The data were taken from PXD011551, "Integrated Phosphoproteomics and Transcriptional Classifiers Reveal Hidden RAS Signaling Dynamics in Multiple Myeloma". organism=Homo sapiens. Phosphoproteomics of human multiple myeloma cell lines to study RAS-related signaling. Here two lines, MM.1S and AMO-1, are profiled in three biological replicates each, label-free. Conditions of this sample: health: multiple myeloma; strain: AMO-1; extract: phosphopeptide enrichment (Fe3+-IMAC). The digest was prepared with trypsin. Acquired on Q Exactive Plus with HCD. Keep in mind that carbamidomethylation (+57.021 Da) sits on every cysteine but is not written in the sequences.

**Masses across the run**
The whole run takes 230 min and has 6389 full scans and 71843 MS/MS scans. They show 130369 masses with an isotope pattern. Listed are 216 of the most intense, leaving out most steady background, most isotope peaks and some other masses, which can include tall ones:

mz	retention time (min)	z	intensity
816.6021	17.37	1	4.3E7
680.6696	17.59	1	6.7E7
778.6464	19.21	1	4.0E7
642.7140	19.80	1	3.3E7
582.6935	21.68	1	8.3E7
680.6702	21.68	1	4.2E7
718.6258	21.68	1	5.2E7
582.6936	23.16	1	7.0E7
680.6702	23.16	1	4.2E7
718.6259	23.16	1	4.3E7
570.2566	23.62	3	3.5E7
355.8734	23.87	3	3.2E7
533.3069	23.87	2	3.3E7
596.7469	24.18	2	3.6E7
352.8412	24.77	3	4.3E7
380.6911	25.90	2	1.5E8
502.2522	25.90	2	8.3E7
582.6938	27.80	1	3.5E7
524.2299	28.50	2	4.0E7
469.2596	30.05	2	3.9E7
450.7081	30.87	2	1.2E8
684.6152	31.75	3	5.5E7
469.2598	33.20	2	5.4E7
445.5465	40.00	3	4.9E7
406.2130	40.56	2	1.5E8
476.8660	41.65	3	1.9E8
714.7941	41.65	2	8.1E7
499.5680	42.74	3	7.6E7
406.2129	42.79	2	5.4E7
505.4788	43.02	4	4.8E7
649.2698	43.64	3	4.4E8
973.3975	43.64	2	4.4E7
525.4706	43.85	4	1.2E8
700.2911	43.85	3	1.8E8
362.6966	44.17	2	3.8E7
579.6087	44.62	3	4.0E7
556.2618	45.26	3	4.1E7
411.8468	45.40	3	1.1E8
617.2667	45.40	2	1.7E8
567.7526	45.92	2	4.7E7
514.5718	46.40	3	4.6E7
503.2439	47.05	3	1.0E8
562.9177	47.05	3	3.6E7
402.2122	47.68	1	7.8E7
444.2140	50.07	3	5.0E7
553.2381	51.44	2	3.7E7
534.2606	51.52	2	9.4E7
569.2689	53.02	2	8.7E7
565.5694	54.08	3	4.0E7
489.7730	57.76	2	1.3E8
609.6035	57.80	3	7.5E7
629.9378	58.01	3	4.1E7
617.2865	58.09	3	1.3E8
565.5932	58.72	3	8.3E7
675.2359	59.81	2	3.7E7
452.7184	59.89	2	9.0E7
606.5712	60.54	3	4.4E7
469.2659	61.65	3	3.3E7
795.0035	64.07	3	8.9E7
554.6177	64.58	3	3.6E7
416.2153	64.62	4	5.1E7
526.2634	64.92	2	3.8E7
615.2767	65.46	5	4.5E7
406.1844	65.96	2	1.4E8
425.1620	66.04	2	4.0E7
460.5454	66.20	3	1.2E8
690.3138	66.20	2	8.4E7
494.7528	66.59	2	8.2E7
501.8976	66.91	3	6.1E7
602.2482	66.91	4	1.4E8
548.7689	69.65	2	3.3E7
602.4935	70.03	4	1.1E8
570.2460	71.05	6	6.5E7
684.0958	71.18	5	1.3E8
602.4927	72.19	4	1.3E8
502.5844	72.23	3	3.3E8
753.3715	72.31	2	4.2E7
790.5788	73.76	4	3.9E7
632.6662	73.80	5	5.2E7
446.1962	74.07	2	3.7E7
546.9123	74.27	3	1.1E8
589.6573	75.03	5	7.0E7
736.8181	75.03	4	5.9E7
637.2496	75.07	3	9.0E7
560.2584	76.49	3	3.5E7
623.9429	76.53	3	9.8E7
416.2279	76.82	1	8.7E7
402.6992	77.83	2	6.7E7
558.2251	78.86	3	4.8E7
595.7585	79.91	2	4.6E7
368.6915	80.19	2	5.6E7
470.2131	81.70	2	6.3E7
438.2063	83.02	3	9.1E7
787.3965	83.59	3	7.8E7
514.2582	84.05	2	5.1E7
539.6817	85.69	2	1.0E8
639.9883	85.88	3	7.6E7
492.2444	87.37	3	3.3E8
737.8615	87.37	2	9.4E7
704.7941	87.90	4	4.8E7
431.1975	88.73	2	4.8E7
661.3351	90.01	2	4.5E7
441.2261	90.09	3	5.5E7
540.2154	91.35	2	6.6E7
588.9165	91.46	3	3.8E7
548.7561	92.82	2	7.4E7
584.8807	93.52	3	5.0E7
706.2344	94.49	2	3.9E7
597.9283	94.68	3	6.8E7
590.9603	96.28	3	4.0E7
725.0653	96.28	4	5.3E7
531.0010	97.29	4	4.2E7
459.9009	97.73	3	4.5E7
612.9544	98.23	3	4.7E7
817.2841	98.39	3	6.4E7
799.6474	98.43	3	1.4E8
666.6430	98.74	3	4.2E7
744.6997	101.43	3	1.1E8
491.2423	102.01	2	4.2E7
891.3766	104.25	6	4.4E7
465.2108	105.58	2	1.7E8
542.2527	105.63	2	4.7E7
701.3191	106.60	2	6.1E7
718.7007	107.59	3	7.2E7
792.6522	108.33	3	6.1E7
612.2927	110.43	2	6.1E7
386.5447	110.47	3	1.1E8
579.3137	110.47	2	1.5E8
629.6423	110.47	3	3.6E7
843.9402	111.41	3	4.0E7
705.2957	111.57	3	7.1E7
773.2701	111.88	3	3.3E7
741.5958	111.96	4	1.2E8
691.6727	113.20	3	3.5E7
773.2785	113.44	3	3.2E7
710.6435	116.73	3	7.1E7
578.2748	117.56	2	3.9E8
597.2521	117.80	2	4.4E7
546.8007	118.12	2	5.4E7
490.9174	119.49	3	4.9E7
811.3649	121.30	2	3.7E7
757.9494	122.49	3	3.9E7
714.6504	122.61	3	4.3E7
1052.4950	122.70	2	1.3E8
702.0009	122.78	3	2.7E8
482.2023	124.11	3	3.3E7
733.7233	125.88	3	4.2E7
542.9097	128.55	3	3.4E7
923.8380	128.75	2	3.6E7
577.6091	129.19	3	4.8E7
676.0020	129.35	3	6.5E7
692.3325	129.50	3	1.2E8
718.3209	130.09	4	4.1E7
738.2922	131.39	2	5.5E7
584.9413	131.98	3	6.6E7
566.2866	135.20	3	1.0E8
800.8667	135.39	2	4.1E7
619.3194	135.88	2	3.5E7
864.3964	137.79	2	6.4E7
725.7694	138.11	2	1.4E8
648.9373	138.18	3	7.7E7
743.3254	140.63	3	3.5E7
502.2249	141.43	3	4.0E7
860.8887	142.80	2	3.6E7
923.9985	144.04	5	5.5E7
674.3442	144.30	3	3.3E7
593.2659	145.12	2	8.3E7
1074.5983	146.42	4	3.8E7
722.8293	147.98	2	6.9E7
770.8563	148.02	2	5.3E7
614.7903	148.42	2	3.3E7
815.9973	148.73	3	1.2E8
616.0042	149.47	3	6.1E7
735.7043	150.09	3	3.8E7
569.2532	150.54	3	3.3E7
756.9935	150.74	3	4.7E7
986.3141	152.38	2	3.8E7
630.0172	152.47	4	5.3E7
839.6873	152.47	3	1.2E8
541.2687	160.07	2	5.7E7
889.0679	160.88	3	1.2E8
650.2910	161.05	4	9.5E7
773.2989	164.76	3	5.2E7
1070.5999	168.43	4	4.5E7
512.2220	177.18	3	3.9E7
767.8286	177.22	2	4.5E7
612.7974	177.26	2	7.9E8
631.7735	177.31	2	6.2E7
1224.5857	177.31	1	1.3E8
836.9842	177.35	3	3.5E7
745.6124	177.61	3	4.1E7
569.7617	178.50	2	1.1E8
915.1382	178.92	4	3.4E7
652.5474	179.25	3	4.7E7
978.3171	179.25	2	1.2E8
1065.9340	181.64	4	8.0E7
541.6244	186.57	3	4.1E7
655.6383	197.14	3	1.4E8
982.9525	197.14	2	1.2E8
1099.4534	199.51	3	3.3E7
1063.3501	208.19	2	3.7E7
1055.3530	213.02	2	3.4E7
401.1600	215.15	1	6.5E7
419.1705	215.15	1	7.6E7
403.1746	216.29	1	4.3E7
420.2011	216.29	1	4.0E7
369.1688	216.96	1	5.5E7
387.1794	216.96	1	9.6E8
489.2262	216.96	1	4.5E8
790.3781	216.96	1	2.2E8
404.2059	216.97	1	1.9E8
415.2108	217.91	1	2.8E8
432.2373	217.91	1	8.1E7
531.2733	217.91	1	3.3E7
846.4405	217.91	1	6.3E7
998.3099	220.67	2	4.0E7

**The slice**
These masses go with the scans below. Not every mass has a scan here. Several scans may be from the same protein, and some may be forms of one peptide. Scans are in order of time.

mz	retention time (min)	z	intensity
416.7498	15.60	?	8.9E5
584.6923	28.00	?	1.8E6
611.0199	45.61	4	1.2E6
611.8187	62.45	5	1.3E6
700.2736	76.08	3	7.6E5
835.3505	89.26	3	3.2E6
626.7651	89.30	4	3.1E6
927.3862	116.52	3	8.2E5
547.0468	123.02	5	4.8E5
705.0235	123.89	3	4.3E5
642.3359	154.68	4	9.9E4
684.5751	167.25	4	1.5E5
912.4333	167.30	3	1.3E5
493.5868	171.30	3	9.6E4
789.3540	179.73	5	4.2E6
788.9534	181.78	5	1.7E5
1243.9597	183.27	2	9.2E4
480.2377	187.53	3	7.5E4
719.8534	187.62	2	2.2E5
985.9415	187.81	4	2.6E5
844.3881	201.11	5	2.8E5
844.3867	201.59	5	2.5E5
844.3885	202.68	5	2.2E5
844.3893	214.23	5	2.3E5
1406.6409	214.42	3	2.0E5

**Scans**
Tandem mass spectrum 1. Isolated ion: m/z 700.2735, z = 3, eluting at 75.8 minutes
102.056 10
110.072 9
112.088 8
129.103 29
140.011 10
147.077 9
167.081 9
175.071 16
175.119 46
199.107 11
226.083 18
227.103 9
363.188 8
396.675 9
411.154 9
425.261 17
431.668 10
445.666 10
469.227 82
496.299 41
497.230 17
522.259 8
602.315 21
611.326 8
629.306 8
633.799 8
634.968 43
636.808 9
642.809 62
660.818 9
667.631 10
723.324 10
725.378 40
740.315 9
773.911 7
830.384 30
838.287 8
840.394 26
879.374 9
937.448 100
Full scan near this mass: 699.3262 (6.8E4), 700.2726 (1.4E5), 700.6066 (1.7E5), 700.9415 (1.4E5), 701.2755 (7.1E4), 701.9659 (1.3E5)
Sequences that fit:
1. SSS[Phospho]PCRT[Phospho]PEPDNDAHLR (fairly confident)
Assignments:
102.056 10 imm E
110.072 9 imm H
112.088 8 imm R-NH3
129.103 29 unassigned
140.011 10 unassigned
147.077 9 a2
167.081 9 unassigned
175.071 16 b2
175.119 46 y1
199.107 11 internal PE-CO
226.083 18 unassigned
227.103 9 internal PE
363.188 8 y6 2+
396.675 9 unassigned
411.154 9 unassigned
425.261 17 y3
431.668 10 unassigned
445.666 10 unassigned
469.227 82 y8 2+
496.299 41 y4
497.230 17 unassigned
522.259 8 unassigned
602.315 21 unassigned
611.326 8 y5
629.306 8 unassigned
633.799 8 unassigned
634.968 43 unassigned
636.808 9 unassigned
642.809 62 unassigned
660.818 9 unassigned
667.631 10 unassigned
723.324 10 unassigned
725.378 40 unassigned
740.315 9 unassigned
773.911 7 unassigned
830.384 30 y14-H3PO4 2+
838.287 8 b7-H3PO4
840.394 26 y7
879.374 9 y14 2+
937.448 100 y8

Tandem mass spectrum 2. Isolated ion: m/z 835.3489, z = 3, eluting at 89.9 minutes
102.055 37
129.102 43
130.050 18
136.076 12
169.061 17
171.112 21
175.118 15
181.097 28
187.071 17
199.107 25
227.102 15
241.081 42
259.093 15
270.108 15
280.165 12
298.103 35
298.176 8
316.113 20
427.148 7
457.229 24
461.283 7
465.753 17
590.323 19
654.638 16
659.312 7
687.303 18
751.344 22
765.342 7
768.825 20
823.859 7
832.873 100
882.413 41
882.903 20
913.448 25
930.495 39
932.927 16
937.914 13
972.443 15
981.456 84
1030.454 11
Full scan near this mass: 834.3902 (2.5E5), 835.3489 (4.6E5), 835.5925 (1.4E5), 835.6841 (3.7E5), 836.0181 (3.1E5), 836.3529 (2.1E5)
Sequences that fit:
1. EGEEPTVYS[Phospho]DEEEPKDESARK (confident)
Assignments:
102.055 37 a1
129.102 43 y1-H2O
130.050 18 unassigned
136.076 12 imm Y
169.061 17 b2-H2O
171.112 21 internal PT-CO
175.118 15 unassigned
181.097 28 internal PT-H2O
187.071 17 b2
199.107 25 internal PT
227.102 15 internal EP
241.081 42 internal EE-H2O
259.093 15 internal EE
270.108 15 unassigned
280.165 12 internal PTV-H2O
298.103 35 b3-H2O
298.176 8 internal PTV
316.113 20 b3
427.148 7 b4-H2O
457.229 24 unassigned
461.283 7 y4
465.753 17 y8 2+
590.323 19 y5
654.638 16 unassigned
659.312 7 y11 2+
687.303 18 unassigned
751.344 22 y13-H3PO4 2+
765.342 7 unassigned
768.825 20 unassigned
823.859 7 unassigned
832.873 100 y14-H3PO4 2+
882.413 41 y15-H3PO4 2+
882.903 20 unassigned
913.448 25 unassigned
930.495 39 y8
932.927 16 y16-H3PO4 2+
937.914 13 unassigned
972.443 15 unassigned
981.456 84 y17-H3PO4 2+
1030.454 11 y17 2+

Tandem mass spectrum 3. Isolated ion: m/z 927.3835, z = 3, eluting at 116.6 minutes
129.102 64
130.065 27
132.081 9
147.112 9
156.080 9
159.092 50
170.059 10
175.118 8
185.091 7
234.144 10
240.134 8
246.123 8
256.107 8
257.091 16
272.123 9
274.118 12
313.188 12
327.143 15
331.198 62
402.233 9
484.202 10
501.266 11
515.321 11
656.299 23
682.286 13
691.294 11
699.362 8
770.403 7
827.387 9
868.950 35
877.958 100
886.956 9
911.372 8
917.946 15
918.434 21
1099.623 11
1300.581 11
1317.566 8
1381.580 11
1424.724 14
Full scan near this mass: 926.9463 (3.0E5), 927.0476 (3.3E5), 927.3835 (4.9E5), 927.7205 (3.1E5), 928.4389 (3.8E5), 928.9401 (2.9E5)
Sequences that fit:
1. WSAEASGKPSPSDPGSGTATM[Oxidation]MNS[Phospho]SSR selected as M+1 (doubtful)
2. WSAEASGKPSPSDPGSGTATM[Oxidation]MNSSS[Phospho]R selected as M+1 (doubtful)
3. WSAEASGKPSPSDPGSGTATM[Oxidation]MNSS[Phospho]SR selected as M+1 (doubtful)
4. WSAEASGKPSPSDPGSGTAT[Phospho]MM[Oxidation]NSSSR selected as M+1 (doubtful)
The doubt is over which residue is modified.
Assignments for the leading candidate:
129.102 64 unassigned
130.065 27 unassigned
132.081 9 unassigned
147.112 9 unassigned
156.080 9 unassigned
159.092 50 imm W
170.059 10 unassigned
175.118 8 y1
185.091 7 unassigned
234.144 10 unassigned
240.134 8 unassigned
246.123 8 a2
256.107 8 b2-H2O
257.091 16 unassigned
272.123 9 internal AEA
274.118 12 b2
313.188 12 internal KPS
327.143 15 b3-H2O
331.198 62 unassigned
402.233 9 unassigned
484.202 10 internal PSPSD
501.266 11 unassigned
515.321 11 unassigned
656.299 23 unassigned
682.286 13 unassigned
691.294 11 y14-H3PO4 2+
699.362 8 unassigned
770.403 7 unassigned
827.387 9 unassigned
868.950 35 unassigned
877.958 100 unassigned
886.956 9 unassigned
911.372 8 y8-H3PO4
917.946 15 unassigned
918.434 21 unassigned
1099.623 11 unassigned
1300.581 11 b13
1317.566 8 unassigned
1381.580 11 y14-H3PO4
1424.724 14 unassigned

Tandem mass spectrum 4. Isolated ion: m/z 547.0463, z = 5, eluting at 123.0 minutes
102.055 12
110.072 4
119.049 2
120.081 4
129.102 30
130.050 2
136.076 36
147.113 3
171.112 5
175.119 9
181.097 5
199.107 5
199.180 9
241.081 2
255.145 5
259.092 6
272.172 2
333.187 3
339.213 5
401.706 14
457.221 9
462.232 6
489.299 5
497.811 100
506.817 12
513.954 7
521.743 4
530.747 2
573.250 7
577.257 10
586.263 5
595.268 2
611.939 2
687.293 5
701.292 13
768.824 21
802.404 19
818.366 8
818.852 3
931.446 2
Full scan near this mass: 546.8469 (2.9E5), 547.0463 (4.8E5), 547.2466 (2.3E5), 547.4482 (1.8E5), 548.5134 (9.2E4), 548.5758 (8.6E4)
Sequences that fit:
1. LLKEGEEPTVYS[Phospho]DEEEPKDESAR selected as M+1 (confident)
Assignments:
102.055 12 imm E
110.072 4 unassigned
119.049 2 unassigned
120.081 4 unassigned
129.102 30 unassigned
130.050 2 unassigned
136.076 36 imm Y
147.113 3 unassigned
171.112 5 internal PT-CO
175.119 9 y1
181.097 5 internal PT-H2O
199.107 5 internal PT
199.180 9 a2
241.081 2 internal EE-H2O
255.145 5 unassigned
259.092 6 internal EE
272.172 2 unassigned
333.187 3 y3
339.213 5 unassigned
401.706 14 y7 2+
457.221 9 y8-H2O 2+
462.232 6 y4
489.299 5 unassigned
497.811 100 unassigned
506.817 12 unassigned
513.954 7 unassigned
521.743 4 y9-H2O 2+
530.747 2 y9 2+
573.250 7 unassigned
577.257 10 y5
586.263 5 y10-H2O 2+
595.268 2 y10 2+
611.939 2 unassigned
687.293 5 y12-H3PO4 2+
701.292 13 unassigned
768.824 21 y13-H3PO4 2+
802.404 19 y7
818.366 8 y14-H3PO4 2+
818.852 3 unassigned
931.446 2 y8

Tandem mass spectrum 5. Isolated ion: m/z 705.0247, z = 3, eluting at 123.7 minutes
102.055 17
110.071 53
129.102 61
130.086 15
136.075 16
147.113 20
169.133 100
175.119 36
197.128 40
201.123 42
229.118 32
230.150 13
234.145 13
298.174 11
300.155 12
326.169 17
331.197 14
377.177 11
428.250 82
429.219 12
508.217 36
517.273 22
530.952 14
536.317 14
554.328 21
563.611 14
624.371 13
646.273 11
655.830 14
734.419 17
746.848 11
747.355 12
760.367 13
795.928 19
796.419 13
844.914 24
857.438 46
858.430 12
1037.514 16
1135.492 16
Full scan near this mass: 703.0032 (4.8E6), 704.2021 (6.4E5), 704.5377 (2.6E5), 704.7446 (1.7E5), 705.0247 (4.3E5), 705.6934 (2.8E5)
Sequences that fit:
1. VEPVPVTKQPT[Phospho]PPSEAAASK (fairly confident)
Assignments:
102.055 17 imm E
110.071 53 unassigned
129.102 61 y1-H2O
130.086 15 y1-NH3
136.075 16 unassigned
147.113 20 y1
169.133 100 unassigned
175.119 36 unassigned
197.128 40 unassigned
201.123 42 a2
229.118 32 b2
230.150 13 unassigned
234.145 13 y2
298.174 11 a3
300.155 12 unassigned
326.169 17 b3
331.197 14 unassigned
377.177 11 unassigned
428.250 82 unassigned
429.219 12 y9 2+
508.217 36 unassigned
517.273 22 unassigned
530.952 14 unassigned
536.317 14 unassigned
554.328 21 internal PVTKQ
563.611 14 unassigned
624.371 13 unassigned
646.273 11 unassigned
655.830 14 unassigned
734.419 17 unassigned
746.848 11 y14 2+
747.355 12 y14 2+ isotope
760.367 13 b14-H2O 2+
795.928 19 y16-H3PO4 2+
796.419 13 unassigned
844.914 24 y16 2+
857.438 46 y9
858.430 12 unassigned
1037.514 16 y11-H3PO4
1135.492 16 y11

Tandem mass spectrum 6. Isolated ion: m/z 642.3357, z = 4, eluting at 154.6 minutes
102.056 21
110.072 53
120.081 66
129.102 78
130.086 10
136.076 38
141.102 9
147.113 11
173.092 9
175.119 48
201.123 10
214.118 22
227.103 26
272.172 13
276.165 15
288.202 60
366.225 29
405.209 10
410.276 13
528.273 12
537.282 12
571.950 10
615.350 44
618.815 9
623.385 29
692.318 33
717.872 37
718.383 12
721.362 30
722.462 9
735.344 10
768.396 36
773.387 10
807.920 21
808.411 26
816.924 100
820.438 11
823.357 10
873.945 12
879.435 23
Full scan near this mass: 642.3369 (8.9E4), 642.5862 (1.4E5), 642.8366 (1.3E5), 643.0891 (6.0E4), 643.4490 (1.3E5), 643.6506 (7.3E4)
Sequences that fit:
1. KIS[Phospho]VVNVNPTNIRPHSDTPEIR (fairly confident)
Assignments:
102.056 21 imm E
110.072 53 imm H
120.081 66 unassigned
129.102 78 unassigned
130.086 10 unassigned
136.076 38 unassigned
141.102 9 unassigned
147.113 11 unassigned
173.092 9 unassigned
175.119 48 y1
201.123 10 unassigned
214.118 22 internal VN
227.103 26 internal PE
272.172 13 unassigned
276.165 15 unassigned
288.202 60 y2
366.225 29 unassigned
405.209 10 unassigned
410.276 13 b4-H3PO4
528.273 12 unassigned
537.282 12 unassigned
571.950 10 unassigned
615.350 44 y5
618.815 9 unassigned
623.385 29 b6-H3PO4
692.318 33 unassigned
717.872 37 y12 2+
718.383 12 unassigned
721.362 30 b6
722.462 9 unassigned
735.344 10 unassigned
768.396 36 y13 2+
773.387 10 unassigned
807.920 21 y14-H2O 2+
808.411 26 y14-NH3 2+
816.924 100 y14 2+
820.438 11 b7
823.357 10 unassigned
873.945 12 y15 2+
879.435 23 unassigned

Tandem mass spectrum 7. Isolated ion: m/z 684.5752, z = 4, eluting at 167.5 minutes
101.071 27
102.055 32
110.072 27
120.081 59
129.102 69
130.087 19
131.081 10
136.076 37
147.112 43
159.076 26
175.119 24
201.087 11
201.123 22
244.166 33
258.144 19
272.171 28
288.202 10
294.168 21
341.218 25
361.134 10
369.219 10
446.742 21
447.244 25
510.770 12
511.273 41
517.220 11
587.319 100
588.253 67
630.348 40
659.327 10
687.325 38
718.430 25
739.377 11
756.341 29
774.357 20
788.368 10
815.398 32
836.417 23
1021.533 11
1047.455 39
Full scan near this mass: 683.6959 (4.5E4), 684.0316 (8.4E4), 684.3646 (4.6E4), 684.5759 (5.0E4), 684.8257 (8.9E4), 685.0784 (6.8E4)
Sequences that fit:
1. CREAAVSASDILQESAIHS[Phospho]PGTVEK (fairly confident)
Assignments:
101.071 27 imm Q
102.055 32 imm E
110.072 27 imm H
120.081 59 unassigned
129.102 69 y1-H2O
130.087 19 y1-NH3
131.081 10 unassigned
136.076 37 unassigned
147.112 43 y1
159.076 26 unassigned
175.119 24 unassigned
201.087 11 unassigned
201.123 22 unassigned
244.166 33 unassigned
258.144 19 y2-H2O
272.171 28 unassigned
288.202 10 unassigned
294.168 21 unassigned
341.218 25 unassigned
361.134 10 internal SASD
369.219 10 unassigned
446.742 21 unassigned
447.244 25 unassigned
510.770 12 y10-H3PO4 2+
511.273 41 unassigned
517.220 11 b4
587.319 100 unassigned
588.253 67 b5
630.348 40 y6
659.327 10 a6
687.325 38 b6
718.430 25 unassigned
739.377 11 y14-H3PO4 2+
756.341 29 b7-H2O
774.357 20 b7
788.368 10 y14 2+
815.398 32 unassigned
836.417 23 y8-H3PO4
1021.533 11 unassigned
1047.455 39 b10

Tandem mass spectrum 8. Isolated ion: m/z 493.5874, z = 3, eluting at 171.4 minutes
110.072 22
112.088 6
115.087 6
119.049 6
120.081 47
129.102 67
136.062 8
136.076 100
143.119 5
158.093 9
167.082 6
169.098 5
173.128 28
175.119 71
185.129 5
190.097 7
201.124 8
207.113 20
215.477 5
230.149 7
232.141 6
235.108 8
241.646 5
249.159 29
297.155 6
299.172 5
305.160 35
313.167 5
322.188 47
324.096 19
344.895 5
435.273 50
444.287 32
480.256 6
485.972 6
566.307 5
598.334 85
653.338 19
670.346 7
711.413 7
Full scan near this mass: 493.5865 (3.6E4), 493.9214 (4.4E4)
Sequences that fit:
1. TKS[Phospho]INGSLYIFR (tentative)
2. TKSINGS[Phospho]LYIFR (doubtful)
The doubt is over which residue is modified.
Assignments for the leading candidate:
110.072 22 unassigned
112.088 6 imm R-NH3
115.087 6 unassigned
119.049 6 unassigned
120.081 47 imm F
129.102 67 unassigned
136.062 8 unassigned
136.076 100 imm Y
143.119 5 unassigned
158.093 9 y1-NH3
167.082 6 unassigned
169.098 5 unassigned
173.128 28 internal SL-CO
175.119 71 y1
185.129 5 unassigned
190.097 7 unassigned
201.124 8 internal SL
207.113 20 unassigned
215.477 5 unassigned
230.149 7 b2
232.141 6 unassigned
235.108 8 unassigned
241.646 5 unassigned
249.159 29 unassigned
297.155 6 unassigned
299.172 5 b3-H3PO4
305.160 35 y2-NH3
313.167 5 unassigned
322.188 47 y2
324.096 19 unassigned
344.895 5 unassigned
435.273 50 y3
444.287 32 unassigned
480.256 6 unassigned
485.972 6 unassigned
566.307 5 unassigned
598.334 85 y4
653.338 19 unassigned
670.346 7 b7-H3PO4
711.413 7 y5

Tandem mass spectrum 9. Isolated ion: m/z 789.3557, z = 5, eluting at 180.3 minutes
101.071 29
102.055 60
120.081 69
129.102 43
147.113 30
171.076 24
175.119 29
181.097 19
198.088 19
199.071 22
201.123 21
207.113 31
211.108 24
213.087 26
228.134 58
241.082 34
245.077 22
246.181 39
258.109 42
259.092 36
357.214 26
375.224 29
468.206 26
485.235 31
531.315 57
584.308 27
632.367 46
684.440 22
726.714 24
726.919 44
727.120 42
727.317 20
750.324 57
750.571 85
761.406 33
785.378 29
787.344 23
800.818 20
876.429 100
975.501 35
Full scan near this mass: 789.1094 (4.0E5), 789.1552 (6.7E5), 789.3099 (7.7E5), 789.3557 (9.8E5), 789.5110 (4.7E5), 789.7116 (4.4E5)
Sequences that fit:
1. VQGEAVSNIQENTQT[Phospho]PTVQEESEEEEVDETGVEVK selected as M+2 (tentative)
2. VQGEAVSNIQENTQTPTVQEES[Phospho]EEEEVDETGVEVK selected as M+2 (doubtful)
3. VQGEAVSNIQENT[Phospho]QTPTVQEESEEEEVDETGVEVK selected as M+2 (doubtful)
4. VQGEAVSNIQENTQTPT[Phospho]VQEESEEEEVDETGVEVK selected as M+2 (doubtful)
The doubt is over which residue is modified.
Assignments for the leading candidate:
101.071 29 imm Q
102.055 60 imm E
120.081 69 unassigned
129.102 43 y1-H2O
147.113 30 y1
171.076 24 unassigned
175.119 29 unassigned
181.097 19 unassigned
198.088 19 unassigned
199.071 22 unassigned
201.123 21 internal TV
207.113 31 unassigned
211.108 24 b2-NH3
213.087 26 unassigned
228.134 58 b2
241.082 34 internal EE-H2O
245.077 22 internal DE
246.181 39 y2
258.109 42 internal QE
259.092 36 internal EE
357.214 26 y3-H2O
375.224 29 y3
468.206 26 b5-NH3
485.235 31 b5
531.315 57 y5
584.308 27 b6
632.367 46 y6
684.440 22 unassigned
726.714 24 unassigned
726.919 44 unassigned
727.120 42 unassigned
727.317 20 unassigned
750.324 57 unassigned
750.571 85 unassigned
761.406 33 y7
785.378 29 b8
787.344 23 unassigned
800.818 20 unassigned
876.429 100 y8
975.501 35 y9

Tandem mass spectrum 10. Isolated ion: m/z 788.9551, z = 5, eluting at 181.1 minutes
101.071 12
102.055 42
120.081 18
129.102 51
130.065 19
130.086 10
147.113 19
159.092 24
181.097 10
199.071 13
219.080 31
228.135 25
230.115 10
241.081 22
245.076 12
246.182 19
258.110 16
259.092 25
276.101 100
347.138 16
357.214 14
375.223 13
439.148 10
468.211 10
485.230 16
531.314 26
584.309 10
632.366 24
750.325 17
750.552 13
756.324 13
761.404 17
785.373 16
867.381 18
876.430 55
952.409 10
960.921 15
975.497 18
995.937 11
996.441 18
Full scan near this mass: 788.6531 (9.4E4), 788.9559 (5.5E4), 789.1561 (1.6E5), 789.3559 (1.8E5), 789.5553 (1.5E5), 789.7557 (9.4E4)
Sequences that fit:
1. VQGEAVSNIQENTQT[Phospho]PTVQEESEEEEVDETGVEVK (tentative)
2. VQGEAVSNIQENTQTPTVQEES[Phospho]EEEEVDETGVEVK (doubtful)
3. VQGEAVSNIQENT[Phospho]QTPTVQEESEEEEVDETGVEVK (doubtful)
4. VQGEAVSNIQENTQTPT[Phospho]VQEESEEEEVDETGVEVK (doubtful)
The doubt is over which residue is modified.
Assignments for the leading candidate:
101.071 12 imm Q
102.055 42 imm E
120.081 18 unassigned
129.102 51 y1-H2O
130.065 19 unassigned
130.086 10 y1-NH3
147.113 19 y1
159.092 24 unassigned
181.097 10 unassigned
199.071 13 unassigned
219.080 31 unassigned
228.135 25 b2
230.115 10 unassigned
241.081 22 unassigned
245.076 12 unassigned
246.182 19 y2
258.110 16 internal GEA
259.092 25 unassigned
276.101 100 unassigned
347.138 16 unassigned
357.214 14 y3-H2O
375.223 13 y3
439.148 10 unassigned
468.211 10 b5-NH3
485.230 16 b5
531.314 26 y5
584.309 10 b6
632.366 24 y6
750.325 17 unassigned
750.552 13 unassigned
756.324 13 unassigned
761.404 17 y7
785.373 16 b8
867.381 18 unassigned
876.430 55 y8
952.409 10 unassigned
960.921 15 unassigned
975.497 18 y9
995.937 11 unassigned
996.441 18 unassigned

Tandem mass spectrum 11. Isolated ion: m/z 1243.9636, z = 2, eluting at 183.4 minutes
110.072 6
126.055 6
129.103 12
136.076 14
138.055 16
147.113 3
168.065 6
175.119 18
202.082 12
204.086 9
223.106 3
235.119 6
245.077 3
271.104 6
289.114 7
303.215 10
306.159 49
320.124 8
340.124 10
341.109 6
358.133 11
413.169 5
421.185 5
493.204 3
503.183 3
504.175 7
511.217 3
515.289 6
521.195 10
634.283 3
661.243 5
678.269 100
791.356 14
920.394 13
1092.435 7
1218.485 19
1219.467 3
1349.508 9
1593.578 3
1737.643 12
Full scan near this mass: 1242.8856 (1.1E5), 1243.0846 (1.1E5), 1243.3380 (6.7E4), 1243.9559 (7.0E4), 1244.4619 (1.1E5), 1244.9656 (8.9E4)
Sequences that fit:
1. SNSSYLGSDEMGS[Phospho]GDELPCDMR (confident)
Assignments:
110.072 6 unassigned
126.055 6 unassigned
129.103 12 unassigned
136.076 14 imm Y
138.055 16 unassigned
147.113 3 unassigned
168.065 6 unassigned
175.119 18 y1
202.082 12 b2
204.086 9 unassigned
223.106 3 unassigned
235.119 6 unassigned
245.077 3 internal DE
271.104 6 b3-H2O
289.114 7 b3
303.215 10 unassigned
306.159 49 y2
320.124 8 unassigned
340.124 10 unassigned
341.109 6 unassigned
358.133 11 b4-H2O
413.169 5 unassigned
421.185 5 y3
493.204 3 unassigned
503.183 3 unassigned
504.175 7 unassigned
511.217 3 unassigned
515.289 6 unassigned
521.195 10 b5-H2O
634.283 3 b6-H2O
661.243 5 y5-NH3
678.269 100 y5
791.356 14 y6
920.394 13 y7
1092.435 7 y9
1218.485 19 y11-H3PO4
1219.467 3 unassigned
1349.508 9 unassigned
1593.578 3 unassigned
1737.643 12 y16-H3PO4

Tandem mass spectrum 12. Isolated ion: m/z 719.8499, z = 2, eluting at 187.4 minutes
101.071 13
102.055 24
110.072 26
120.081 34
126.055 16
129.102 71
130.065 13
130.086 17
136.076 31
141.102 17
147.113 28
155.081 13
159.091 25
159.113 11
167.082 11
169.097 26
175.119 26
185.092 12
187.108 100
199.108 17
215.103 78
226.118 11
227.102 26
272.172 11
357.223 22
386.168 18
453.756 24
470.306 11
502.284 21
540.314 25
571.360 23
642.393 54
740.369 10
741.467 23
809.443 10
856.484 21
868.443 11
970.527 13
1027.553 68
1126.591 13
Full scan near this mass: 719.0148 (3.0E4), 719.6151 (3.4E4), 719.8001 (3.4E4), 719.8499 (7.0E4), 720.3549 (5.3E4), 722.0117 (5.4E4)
Sequences that fit:
1. DVVGNDVATILS[Phospho]R (confident)
Assignments:
101.071 13 unassigned
102.055 24 unassigned
110.072 26 unassigned
120.081 34 unassigned
126.055 16 unassigned
129.102 71 unassigned
130.065 13 unassigned
130.086 17 unassigned
136.076 31 unassigned
141.102 17 unassigned
147.113 28 unassigned
155.081 13 unassigned
159.091 25 unassigned
159.113 11 unassigned
167.082 11 unassigned
169.097 26 unassigned
175.119 26 y1
185.092 12 unassigned
187.108 100 a2
199.108 17 unassigned
215.103 78 b2
226.118 11 unassigned
227.102 26 unassigned
272.172 11 unassigned
357.223 22 y3-H3PO4
386.168 18 internal VGND
453.756 24 unassigned
470.306 11 y4-H3PO4
502.284 21 unassigned
540.314 25 unassigned
571.360 23 y5-H3PO4
642.393 54 y6-H3PO4
740.369 10 y6
741.467 23 y7-H3PO4
809.443 10 unassigned
856.484 21 y8-H3PO4
868.443 11 unassigned
970.527 13 y9-H3PO4
1027.553 68 y10-H3PO4
1126.591 13 unassigned

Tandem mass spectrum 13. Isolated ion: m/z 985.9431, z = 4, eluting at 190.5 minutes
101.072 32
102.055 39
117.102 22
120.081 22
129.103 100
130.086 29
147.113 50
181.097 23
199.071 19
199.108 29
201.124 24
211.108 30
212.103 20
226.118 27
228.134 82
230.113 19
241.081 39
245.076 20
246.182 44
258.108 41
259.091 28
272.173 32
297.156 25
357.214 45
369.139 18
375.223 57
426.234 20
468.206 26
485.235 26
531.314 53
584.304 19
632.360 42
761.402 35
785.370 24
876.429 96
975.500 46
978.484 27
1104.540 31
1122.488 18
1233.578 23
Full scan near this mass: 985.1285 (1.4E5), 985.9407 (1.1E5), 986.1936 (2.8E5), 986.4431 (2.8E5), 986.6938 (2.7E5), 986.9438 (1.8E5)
Sequences that fit:
1. VQGEAVSNIQENTQT[Phospho]PTVQEESEEEEVDETGVEVK (tentative)
2. VQGEAVSNIQENTQTPTVQEES[Phospho]EEEEVDETGVEVK (doubtful)
3. VQGEAVSNIQENTQTPT[Phospho]VQEESEEEEVDETGVEVK (doubtful)
4. VQGEAVSNIQENT[Phospho]QTPTVQEESEEEEVDETGVEVK (doubtful)
The doubt is over which residue is modified.
Assignments for the leading candidate:
101.072 32 imm Q
102.055 39 imm E
117.102 22 unassigned
120.081 22 unassigned
129.103 100 y1-H2O
130.086 29 y1-NH3
147.113 50 y1
181.097 23 internal PT-H2O
199.071 19 unassigned
199.108 29 internal PT
201.124 24 internal TV
211.108 30 b2-NH3
212.103 20 internal TQ-H2O
226.118 27 unassigned
228.134 82 b2
230.113 19 internal TQ
241.081 39 internal EE-H2O
245.076 20 internal DE
246.182 44 y2
258.108 41 internal QE
259.091 28 internal EE
272.173 32 unassigned
297.156 25 unassigned
357.214 45 y3-H2O
369.139 18 unassigned
375.223 57 y3
426.234 20 internal PTVQ
468.206 26 b5-NH3
485.235 26 b5
531.314 53 y5
584.304 19 b6
632.360 42 y6
761.402 35 y7
785.370 24 b8
876.429 96 y8
975.500 46 y9
978.484 27 unassigned
1104.540 31 y10
1122.488 18 unassigned
1233.578 23 y11

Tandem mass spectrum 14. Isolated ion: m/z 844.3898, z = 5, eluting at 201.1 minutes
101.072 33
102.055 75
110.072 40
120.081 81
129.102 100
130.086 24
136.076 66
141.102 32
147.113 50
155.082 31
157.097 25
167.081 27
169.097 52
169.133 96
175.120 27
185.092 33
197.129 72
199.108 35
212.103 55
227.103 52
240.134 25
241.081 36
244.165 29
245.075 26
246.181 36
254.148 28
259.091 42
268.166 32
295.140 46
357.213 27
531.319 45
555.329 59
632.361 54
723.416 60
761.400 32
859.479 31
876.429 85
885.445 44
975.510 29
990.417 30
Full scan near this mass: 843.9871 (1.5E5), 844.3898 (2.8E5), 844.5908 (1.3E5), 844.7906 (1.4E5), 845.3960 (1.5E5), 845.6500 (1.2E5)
Sequences that fit:
1. FKVQGEAVS[Phospho]NIQENTQTPTVQEESEEEEVDETGVEVK selected as M+2 (doubtful)
2. FKVQGEAVSNIQENTQT[Phospho]PTVQEESEEEEVDETGVEVK selected as M+2 (doubtful)
3. FKVQGEAVSNIQENTQTPTVQEES[Phospho]EEEEVDETGVEVK selected as M+2 (doubtful)
The doubt is over which residue is modified.
Assignments for the leading candidate:
101.072 33 imm Q
102.055 75 imm E
110.072 40 unassigned
120.081 81 imm F
129.102 100 y1-H2O
130.086 24 y1-NH3
136.076 66 unassigned
141.102 32 unassigned
147.113 50 y1
155.082 31 unassigned
157.097 25 unassigned
167.081 27 unassigned
169.097 52 unassigned
169.133 96 unassigned
175.120 27 unassigned
185.092 33 unassigned
197.129 72 unassigned
199.108 35 unassigned
212.103 55 unassigned
227.103 52 unassigned
240.134 25 unassigned
241.081 36 unassigned
244.165 29 unassigned
245.075 26 unassigned
246.181 36 y2
254.148 28 unassigned
259.091 42 unassigned
268.166 32 unassigned
295.140 46 unassigned
357.213 27 y3-H2O
531.319 45 y5
555.329 59 unassigned
632.361 54 y6
723.416 60 unassigned
761.400 32 y7
859.479 31 b8
876.429 85 y8
885.445 44 unassigned
975.510 29 y9
990.417 30 unassigned

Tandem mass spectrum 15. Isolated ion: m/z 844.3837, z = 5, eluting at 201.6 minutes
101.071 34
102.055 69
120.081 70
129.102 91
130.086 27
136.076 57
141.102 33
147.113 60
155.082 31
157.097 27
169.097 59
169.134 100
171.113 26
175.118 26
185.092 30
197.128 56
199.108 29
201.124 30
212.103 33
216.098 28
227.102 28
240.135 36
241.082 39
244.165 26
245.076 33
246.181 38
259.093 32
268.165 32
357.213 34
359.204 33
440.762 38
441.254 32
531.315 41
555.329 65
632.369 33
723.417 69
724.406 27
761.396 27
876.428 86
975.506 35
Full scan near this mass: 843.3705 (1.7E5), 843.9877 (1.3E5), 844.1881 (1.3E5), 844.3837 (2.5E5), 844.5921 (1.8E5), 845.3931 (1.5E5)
Sequences that fit:
1. FKVQGEAVS[Phospho]NIQENTQTPTVQEESEEEEVDETGVEVK selected as M+2 (doubtful)
2. FKVQGEAVSNIQENTQT[Phospho]PTVQEESEEEEVDETGVEVK selected as M+2 (doubtful)
The doubt is over which residue is modified.
Assignments for the leading candidate:
101.071 34 imm Q
102.055 69 imm E
120.081 70 imm F
129.102 91 y1-H2O
130.086 27 y1-NH3
136.076 57 unassigned
141.102 33 unassigned
147.113 60 y1
155.082 31 unassigned
157.097 27 unassigned
169.097 59 unassigned
169.134 100 unassigned
171.113 26 unassigned
175.118 26 unassigned
185.092 30 unassigned
197.128 56 unassigned
199.108 29 unassigned
201.124 30 unassigned
212.103 33 unassigned
216.098 28 unassigned
227.102 28 unassigned
240.135 36 unassigned
241.082 39 unassigned
244.165 26 unassigned
245.076 33 unassigned
246.181 38 y2
259.093 32 unassigned
268.165 32 unassigned
357.213 34 y3-H2O
359.204 33 unassigned
440.762 38 unassigned
441.254 32 unassigned
531.315 41 y5
555.329 65 unassigned
632.369 33 y6
723.417 69 unassigned
724.406 27 unassigned
761.396 27 y7
876.428 86 y8
975.506 35 y9

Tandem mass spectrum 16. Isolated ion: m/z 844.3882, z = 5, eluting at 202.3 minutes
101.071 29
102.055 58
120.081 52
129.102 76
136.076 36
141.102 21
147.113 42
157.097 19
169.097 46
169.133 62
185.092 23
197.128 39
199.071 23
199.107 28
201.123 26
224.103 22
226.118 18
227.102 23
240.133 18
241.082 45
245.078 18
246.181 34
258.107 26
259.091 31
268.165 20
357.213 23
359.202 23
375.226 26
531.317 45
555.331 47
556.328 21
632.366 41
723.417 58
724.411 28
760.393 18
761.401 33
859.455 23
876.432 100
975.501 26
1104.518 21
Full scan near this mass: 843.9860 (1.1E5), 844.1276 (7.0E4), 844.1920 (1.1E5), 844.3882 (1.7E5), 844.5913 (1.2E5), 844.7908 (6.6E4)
Sequences that fit:
1. FKVQGEAVS[Phospho]NIQENTQTPTVQEESEEEEVDETGVEVK selected as M+2 (doubtful)
2. FKVQGEAVSNIQENTQT[Phospho]PTVQEESEEEEVDETGVEVK selected as M+2 (doubtful)
3. FKVQGEAVSNIQENTQTPTVQEES[Phospho]EEEEVDETGVEVK selected as M+2 (doubtful)
4. FKVQGEAVSNIQENT[Phospho]QTPTVQEESEEEEVDETGVEVK selected as M+2 (doubtful)
The doubt is over which residue is modified.
Assignments for the leading candidate:
101.071 29 imm Q
102.055 58 imm E
120.081 52 imm F
129.102 76 y1-H2O
136.076 36 unassigned
141.102 21 unassigned
147.113 42 y1
157.097 19 unassigned
169.097 46 unassigned
169.133 62 unassigned
185.092 23 unassigned
197.128 39 unassigned
199.071 23 unassigned
199.107 28 unassigned
201.123 26 unassigned
224.103 22 unassigned
226.118 18 unassigned
227.102 23 unassigned
240.133 18 unassigned
241.082 45 unassigned
245.078 18 unassigned
246.181 34 y2
258.107 26 internal GEA
259.091 31 unassigned
268.165 20 unassigned
357.213 23 y3-H2O
359.202 23 unassigned
375.226 26 y3
531.317 45 y5
555.331 47 unassigned
556.328 21 unassigned
632.366 41 y6
723.417 58 unassigned
724.411 28 unassigned
760.393 18 b7
761.401 33 y7
859.455 23 b8
876.432 100 y8
975.501 26 y9
1104.518 21 unassigned

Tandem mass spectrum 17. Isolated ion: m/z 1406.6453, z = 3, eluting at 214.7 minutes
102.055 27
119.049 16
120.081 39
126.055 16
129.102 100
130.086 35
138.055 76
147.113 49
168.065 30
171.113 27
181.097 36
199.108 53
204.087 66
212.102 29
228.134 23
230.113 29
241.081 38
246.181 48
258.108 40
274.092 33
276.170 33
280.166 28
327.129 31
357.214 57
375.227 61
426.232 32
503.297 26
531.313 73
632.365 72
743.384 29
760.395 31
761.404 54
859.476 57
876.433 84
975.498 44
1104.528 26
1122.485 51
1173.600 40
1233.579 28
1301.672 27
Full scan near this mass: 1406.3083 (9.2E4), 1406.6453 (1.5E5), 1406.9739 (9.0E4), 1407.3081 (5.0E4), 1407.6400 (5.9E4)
Sequences that fit:
1. FKVQGEAVSNIQENTQT[Phospho]PTVQEESEEEEVDETGVEVK selected as M+2 (tentative)
2. FKVQGEAVSNIQENTQTPTVQEES[Phospho]EEEEVDETGVEVK selected as M+2 (doubtful)
3. FKVQGEAVSNIQENT[Phospho]QTPTVQEESEEEEVDETGVEVK selected as M+2 (doubtful)
4. FKVQGEAVSNIQENTQTPT[Phospho]VQEESEEEEVDETGVEVK selected as M+2 (doubtful)
The doubt is over which residue is modified.
Assignments for the leading candidate:
102.055 27 imm E
119.049 16 unassigned
120.081 39 imm F
126.055 16 unassigned
129.102 100 y1-H2O
130.086 35 y1-NH3
138.055 76 unassigned
147.113 49 y1
168.065 30 unassigned
171.113 27 internal AV
181.097 36 internal PT-H2O
199.108 53 internal PT
204.087 66 unassigned
212.102 29 internal TQ-H2O
228.134 23 internal VQ
230.113 29 internal TQ
241.081 38 unassigned
246.181 48 y2
258.108 40 internal QE
274.092 33 unassigned
276.170 33 b2
280.166 28 unassigned
327.129 31 unassigned
357.214 57 y3-H2O
375.227 61 y3
426.232 32 internal PTVQ
503.297 26 b4
531.313 73 y5
632.365 72 y6
743.384 29 b7-NH3
760.395 31 b7
761.404 54 y7
859.476 57 b8
876.433 84 y8
975.498 44 y9
1104.528 26 y10
1122.485 51 y20-H2O 2+
1173.600 40 unassigned
1233.579 28 y11
1301.672 27 b12

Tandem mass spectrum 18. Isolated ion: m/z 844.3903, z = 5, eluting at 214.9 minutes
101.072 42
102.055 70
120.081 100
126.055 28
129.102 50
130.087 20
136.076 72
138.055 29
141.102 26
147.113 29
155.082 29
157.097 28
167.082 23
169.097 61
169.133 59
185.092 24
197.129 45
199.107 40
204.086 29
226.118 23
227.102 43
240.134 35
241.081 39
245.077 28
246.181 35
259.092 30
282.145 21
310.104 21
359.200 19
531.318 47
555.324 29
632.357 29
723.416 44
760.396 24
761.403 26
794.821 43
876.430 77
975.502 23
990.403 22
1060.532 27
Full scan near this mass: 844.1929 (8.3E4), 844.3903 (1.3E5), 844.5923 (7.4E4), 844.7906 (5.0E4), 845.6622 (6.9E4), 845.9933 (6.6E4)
Sequences that fit:
1. FKVQGEAVSNIQENTQT[Phospho]PTVQEESEEEEVDETGVEVK selected as M+2 (tentative)
2. FKVQGEAVS[Phospho]NIQENTQTPTVQEESEEEEVDETGVEVK selected as M+2 (doubtful)
3. FKVQGEAVSNIQENTQTPTVQEES[Phospho]EEEEVDETGVEVK selected as M+2 (doubtful)
4. FKVQGEAVSNIQENT[Phospho]QTPTVQEESEEEEVDETGVEVK selected as M+2 (doubtful)
The doubt is over which residue is modified.
Assignments for the leading candidate:
101.072 42 imm Q
102.055 70 imm E
120.081 100 imm F
126.055 28 unassigned
129.102 50 y1-H2O
130.087 20 y1-NH3
136.076 72 unassigned
138.055 29 unassigned
141.102 26 unassigned
147.113 29 y1
155.082 29 unassigned
157.097 28 unassigned
167.082 23 unassigned
169.097 61 unassigned
169.133 59 unassigned
185.092 24 unassigned
197.129 45 unassigned
199.107 40 unassigned
204.086 29 unassigned
226.118 23 unassigned
227.102 43 unassigned
240.134 35 unassigned
241.081 39 unassigned
245.077 28 unassigned
246.181 35 y2
259.092 30 unassigned
282.145 21 unassigned
310.104 21 unassigned
359.200 19 unassigned
531.318 47 y5
555.324 29 unassigned
632.357 29 y6
723.416 44 unassigned
760.396 24 b7
761.403 26 y7
794.821 43 unassigned
876.430 77 y8
975.502 23 y9
990.403 22 unassigned
1060.532 27 b10

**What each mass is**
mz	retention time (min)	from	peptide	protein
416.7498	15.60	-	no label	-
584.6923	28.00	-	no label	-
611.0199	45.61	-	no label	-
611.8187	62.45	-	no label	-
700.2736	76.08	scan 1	SSS[Phospho]PCRT[Phospho]PEPDNDAHLR	USP20
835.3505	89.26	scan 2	EGEEPTVYS[Phospho]DEEEPKDESARK	PGRMC1
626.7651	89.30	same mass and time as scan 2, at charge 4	EGEEPTVYS[Phospho]DEEEPKDESARK	PGRMC1
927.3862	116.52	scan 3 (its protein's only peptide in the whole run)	WSAEASGKPSPSDPGSGTATM[Oxidation]MNS[Phospho]SSR selected as M+1 (only a guess)	MIA3, if the peptide is right (rests on one peptide)
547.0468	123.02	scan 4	LLKEGEEPTVYS[Phospho]DEEEPKDESAR selected as M+1	PGRMC1
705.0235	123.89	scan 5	VEPVPVTKQPT[Phospho]PPSEAAASK	KTN1
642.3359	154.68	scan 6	KIS[Phospho]VVNVNPTNIRPHSDTPEIR	TNIK
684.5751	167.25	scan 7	CREAAVSASDILQESAIHS[Phospho]PGTVEK	CUSTOS
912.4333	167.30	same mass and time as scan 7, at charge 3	CREAAVSASDILQESAIHS[Phospho]PGTVEK	CUSTOS
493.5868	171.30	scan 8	TKS[Phospho]INGSLYIFR (site uncertain)	PREX1
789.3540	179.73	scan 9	VQGEAVSNIQENTQT[Phospho]PTVQEESEEEEVDETGVEVK selected as M+2 (site uncertain)	NACA
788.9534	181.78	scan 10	VQGEAVSNIQENTQT[Phospho]PTVQEESEEEEVDETGVEVK (site uncertain)	NACA
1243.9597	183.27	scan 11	SNSSYLGSDEMGS[Phospho]GDELPCDMR	PREX1
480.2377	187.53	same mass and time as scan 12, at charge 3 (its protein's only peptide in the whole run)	DVVGNDVATILS[Phospho]R	WASF2 (rests on one peptide)
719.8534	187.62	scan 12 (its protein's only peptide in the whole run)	DVVGNDVATILS[Phospho]R	WASF2 (rests on one peptide)
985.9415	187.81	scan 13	VQGEAVSNIQENTQT[Phospho]PTVQEESEEEEVDETGVEVK (site uncertain)	NACA
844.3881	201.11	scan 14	FKVQGEAVS[Phospho]NIQENTQTPTVQEESEEEEVDETGVEVK selected as M+2 (only a guess)	NACA, if the peptide is right
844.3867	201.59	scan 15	FKVQGEAVS[Phospho]NIQENTQTPTVQEESEEEEVDETGVEVK selected as M+2 (only a guess)	NACA, if the peptide is right
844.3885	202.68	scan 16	FKVQGEAVS[Phospho]NIQENTQTPTVQEESEEEEVDETGVEVK selected as M+2 (only a guess)	NACA, if the peptide is right
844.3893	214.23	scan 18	FKVQGEAVSNIQENTQT[Phospho]PTVQEESEEEEVDETGVEVK selected as M+2 (only a guess)	NACA, if the peptide is right
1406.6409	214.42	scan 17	FKVQGEAVSNIQENTQT[Phospho]PTVQEESEEEEVDETGVEVK selected as M+2 (site uncertain)	NACA

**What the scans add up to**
- Scans 2 and 4: 2 peptides of Membrane-associated progesterone receptor component 1 (PGRMC1, O00264). These scans cover residues 170-193 of its 195 residues.
- Scans 8 and 11: 2 peptides of Phosphatidylinositol 3,4,5-trisphosphate-dependent Rac exchanger 1 protein (PREX1, Q8TCU6). These scans cover residues 317-328 and 1188-1209 of its 1659 residues.
- Scans 9, 10, 13 and 17: 2 peptides of Nascent polypeptide-associated complex subunit alpha (NACA, Q13765). These scans cover residues 143-179 of its 215 residues. Scans 14, 15, 16 and 18 may belong here too.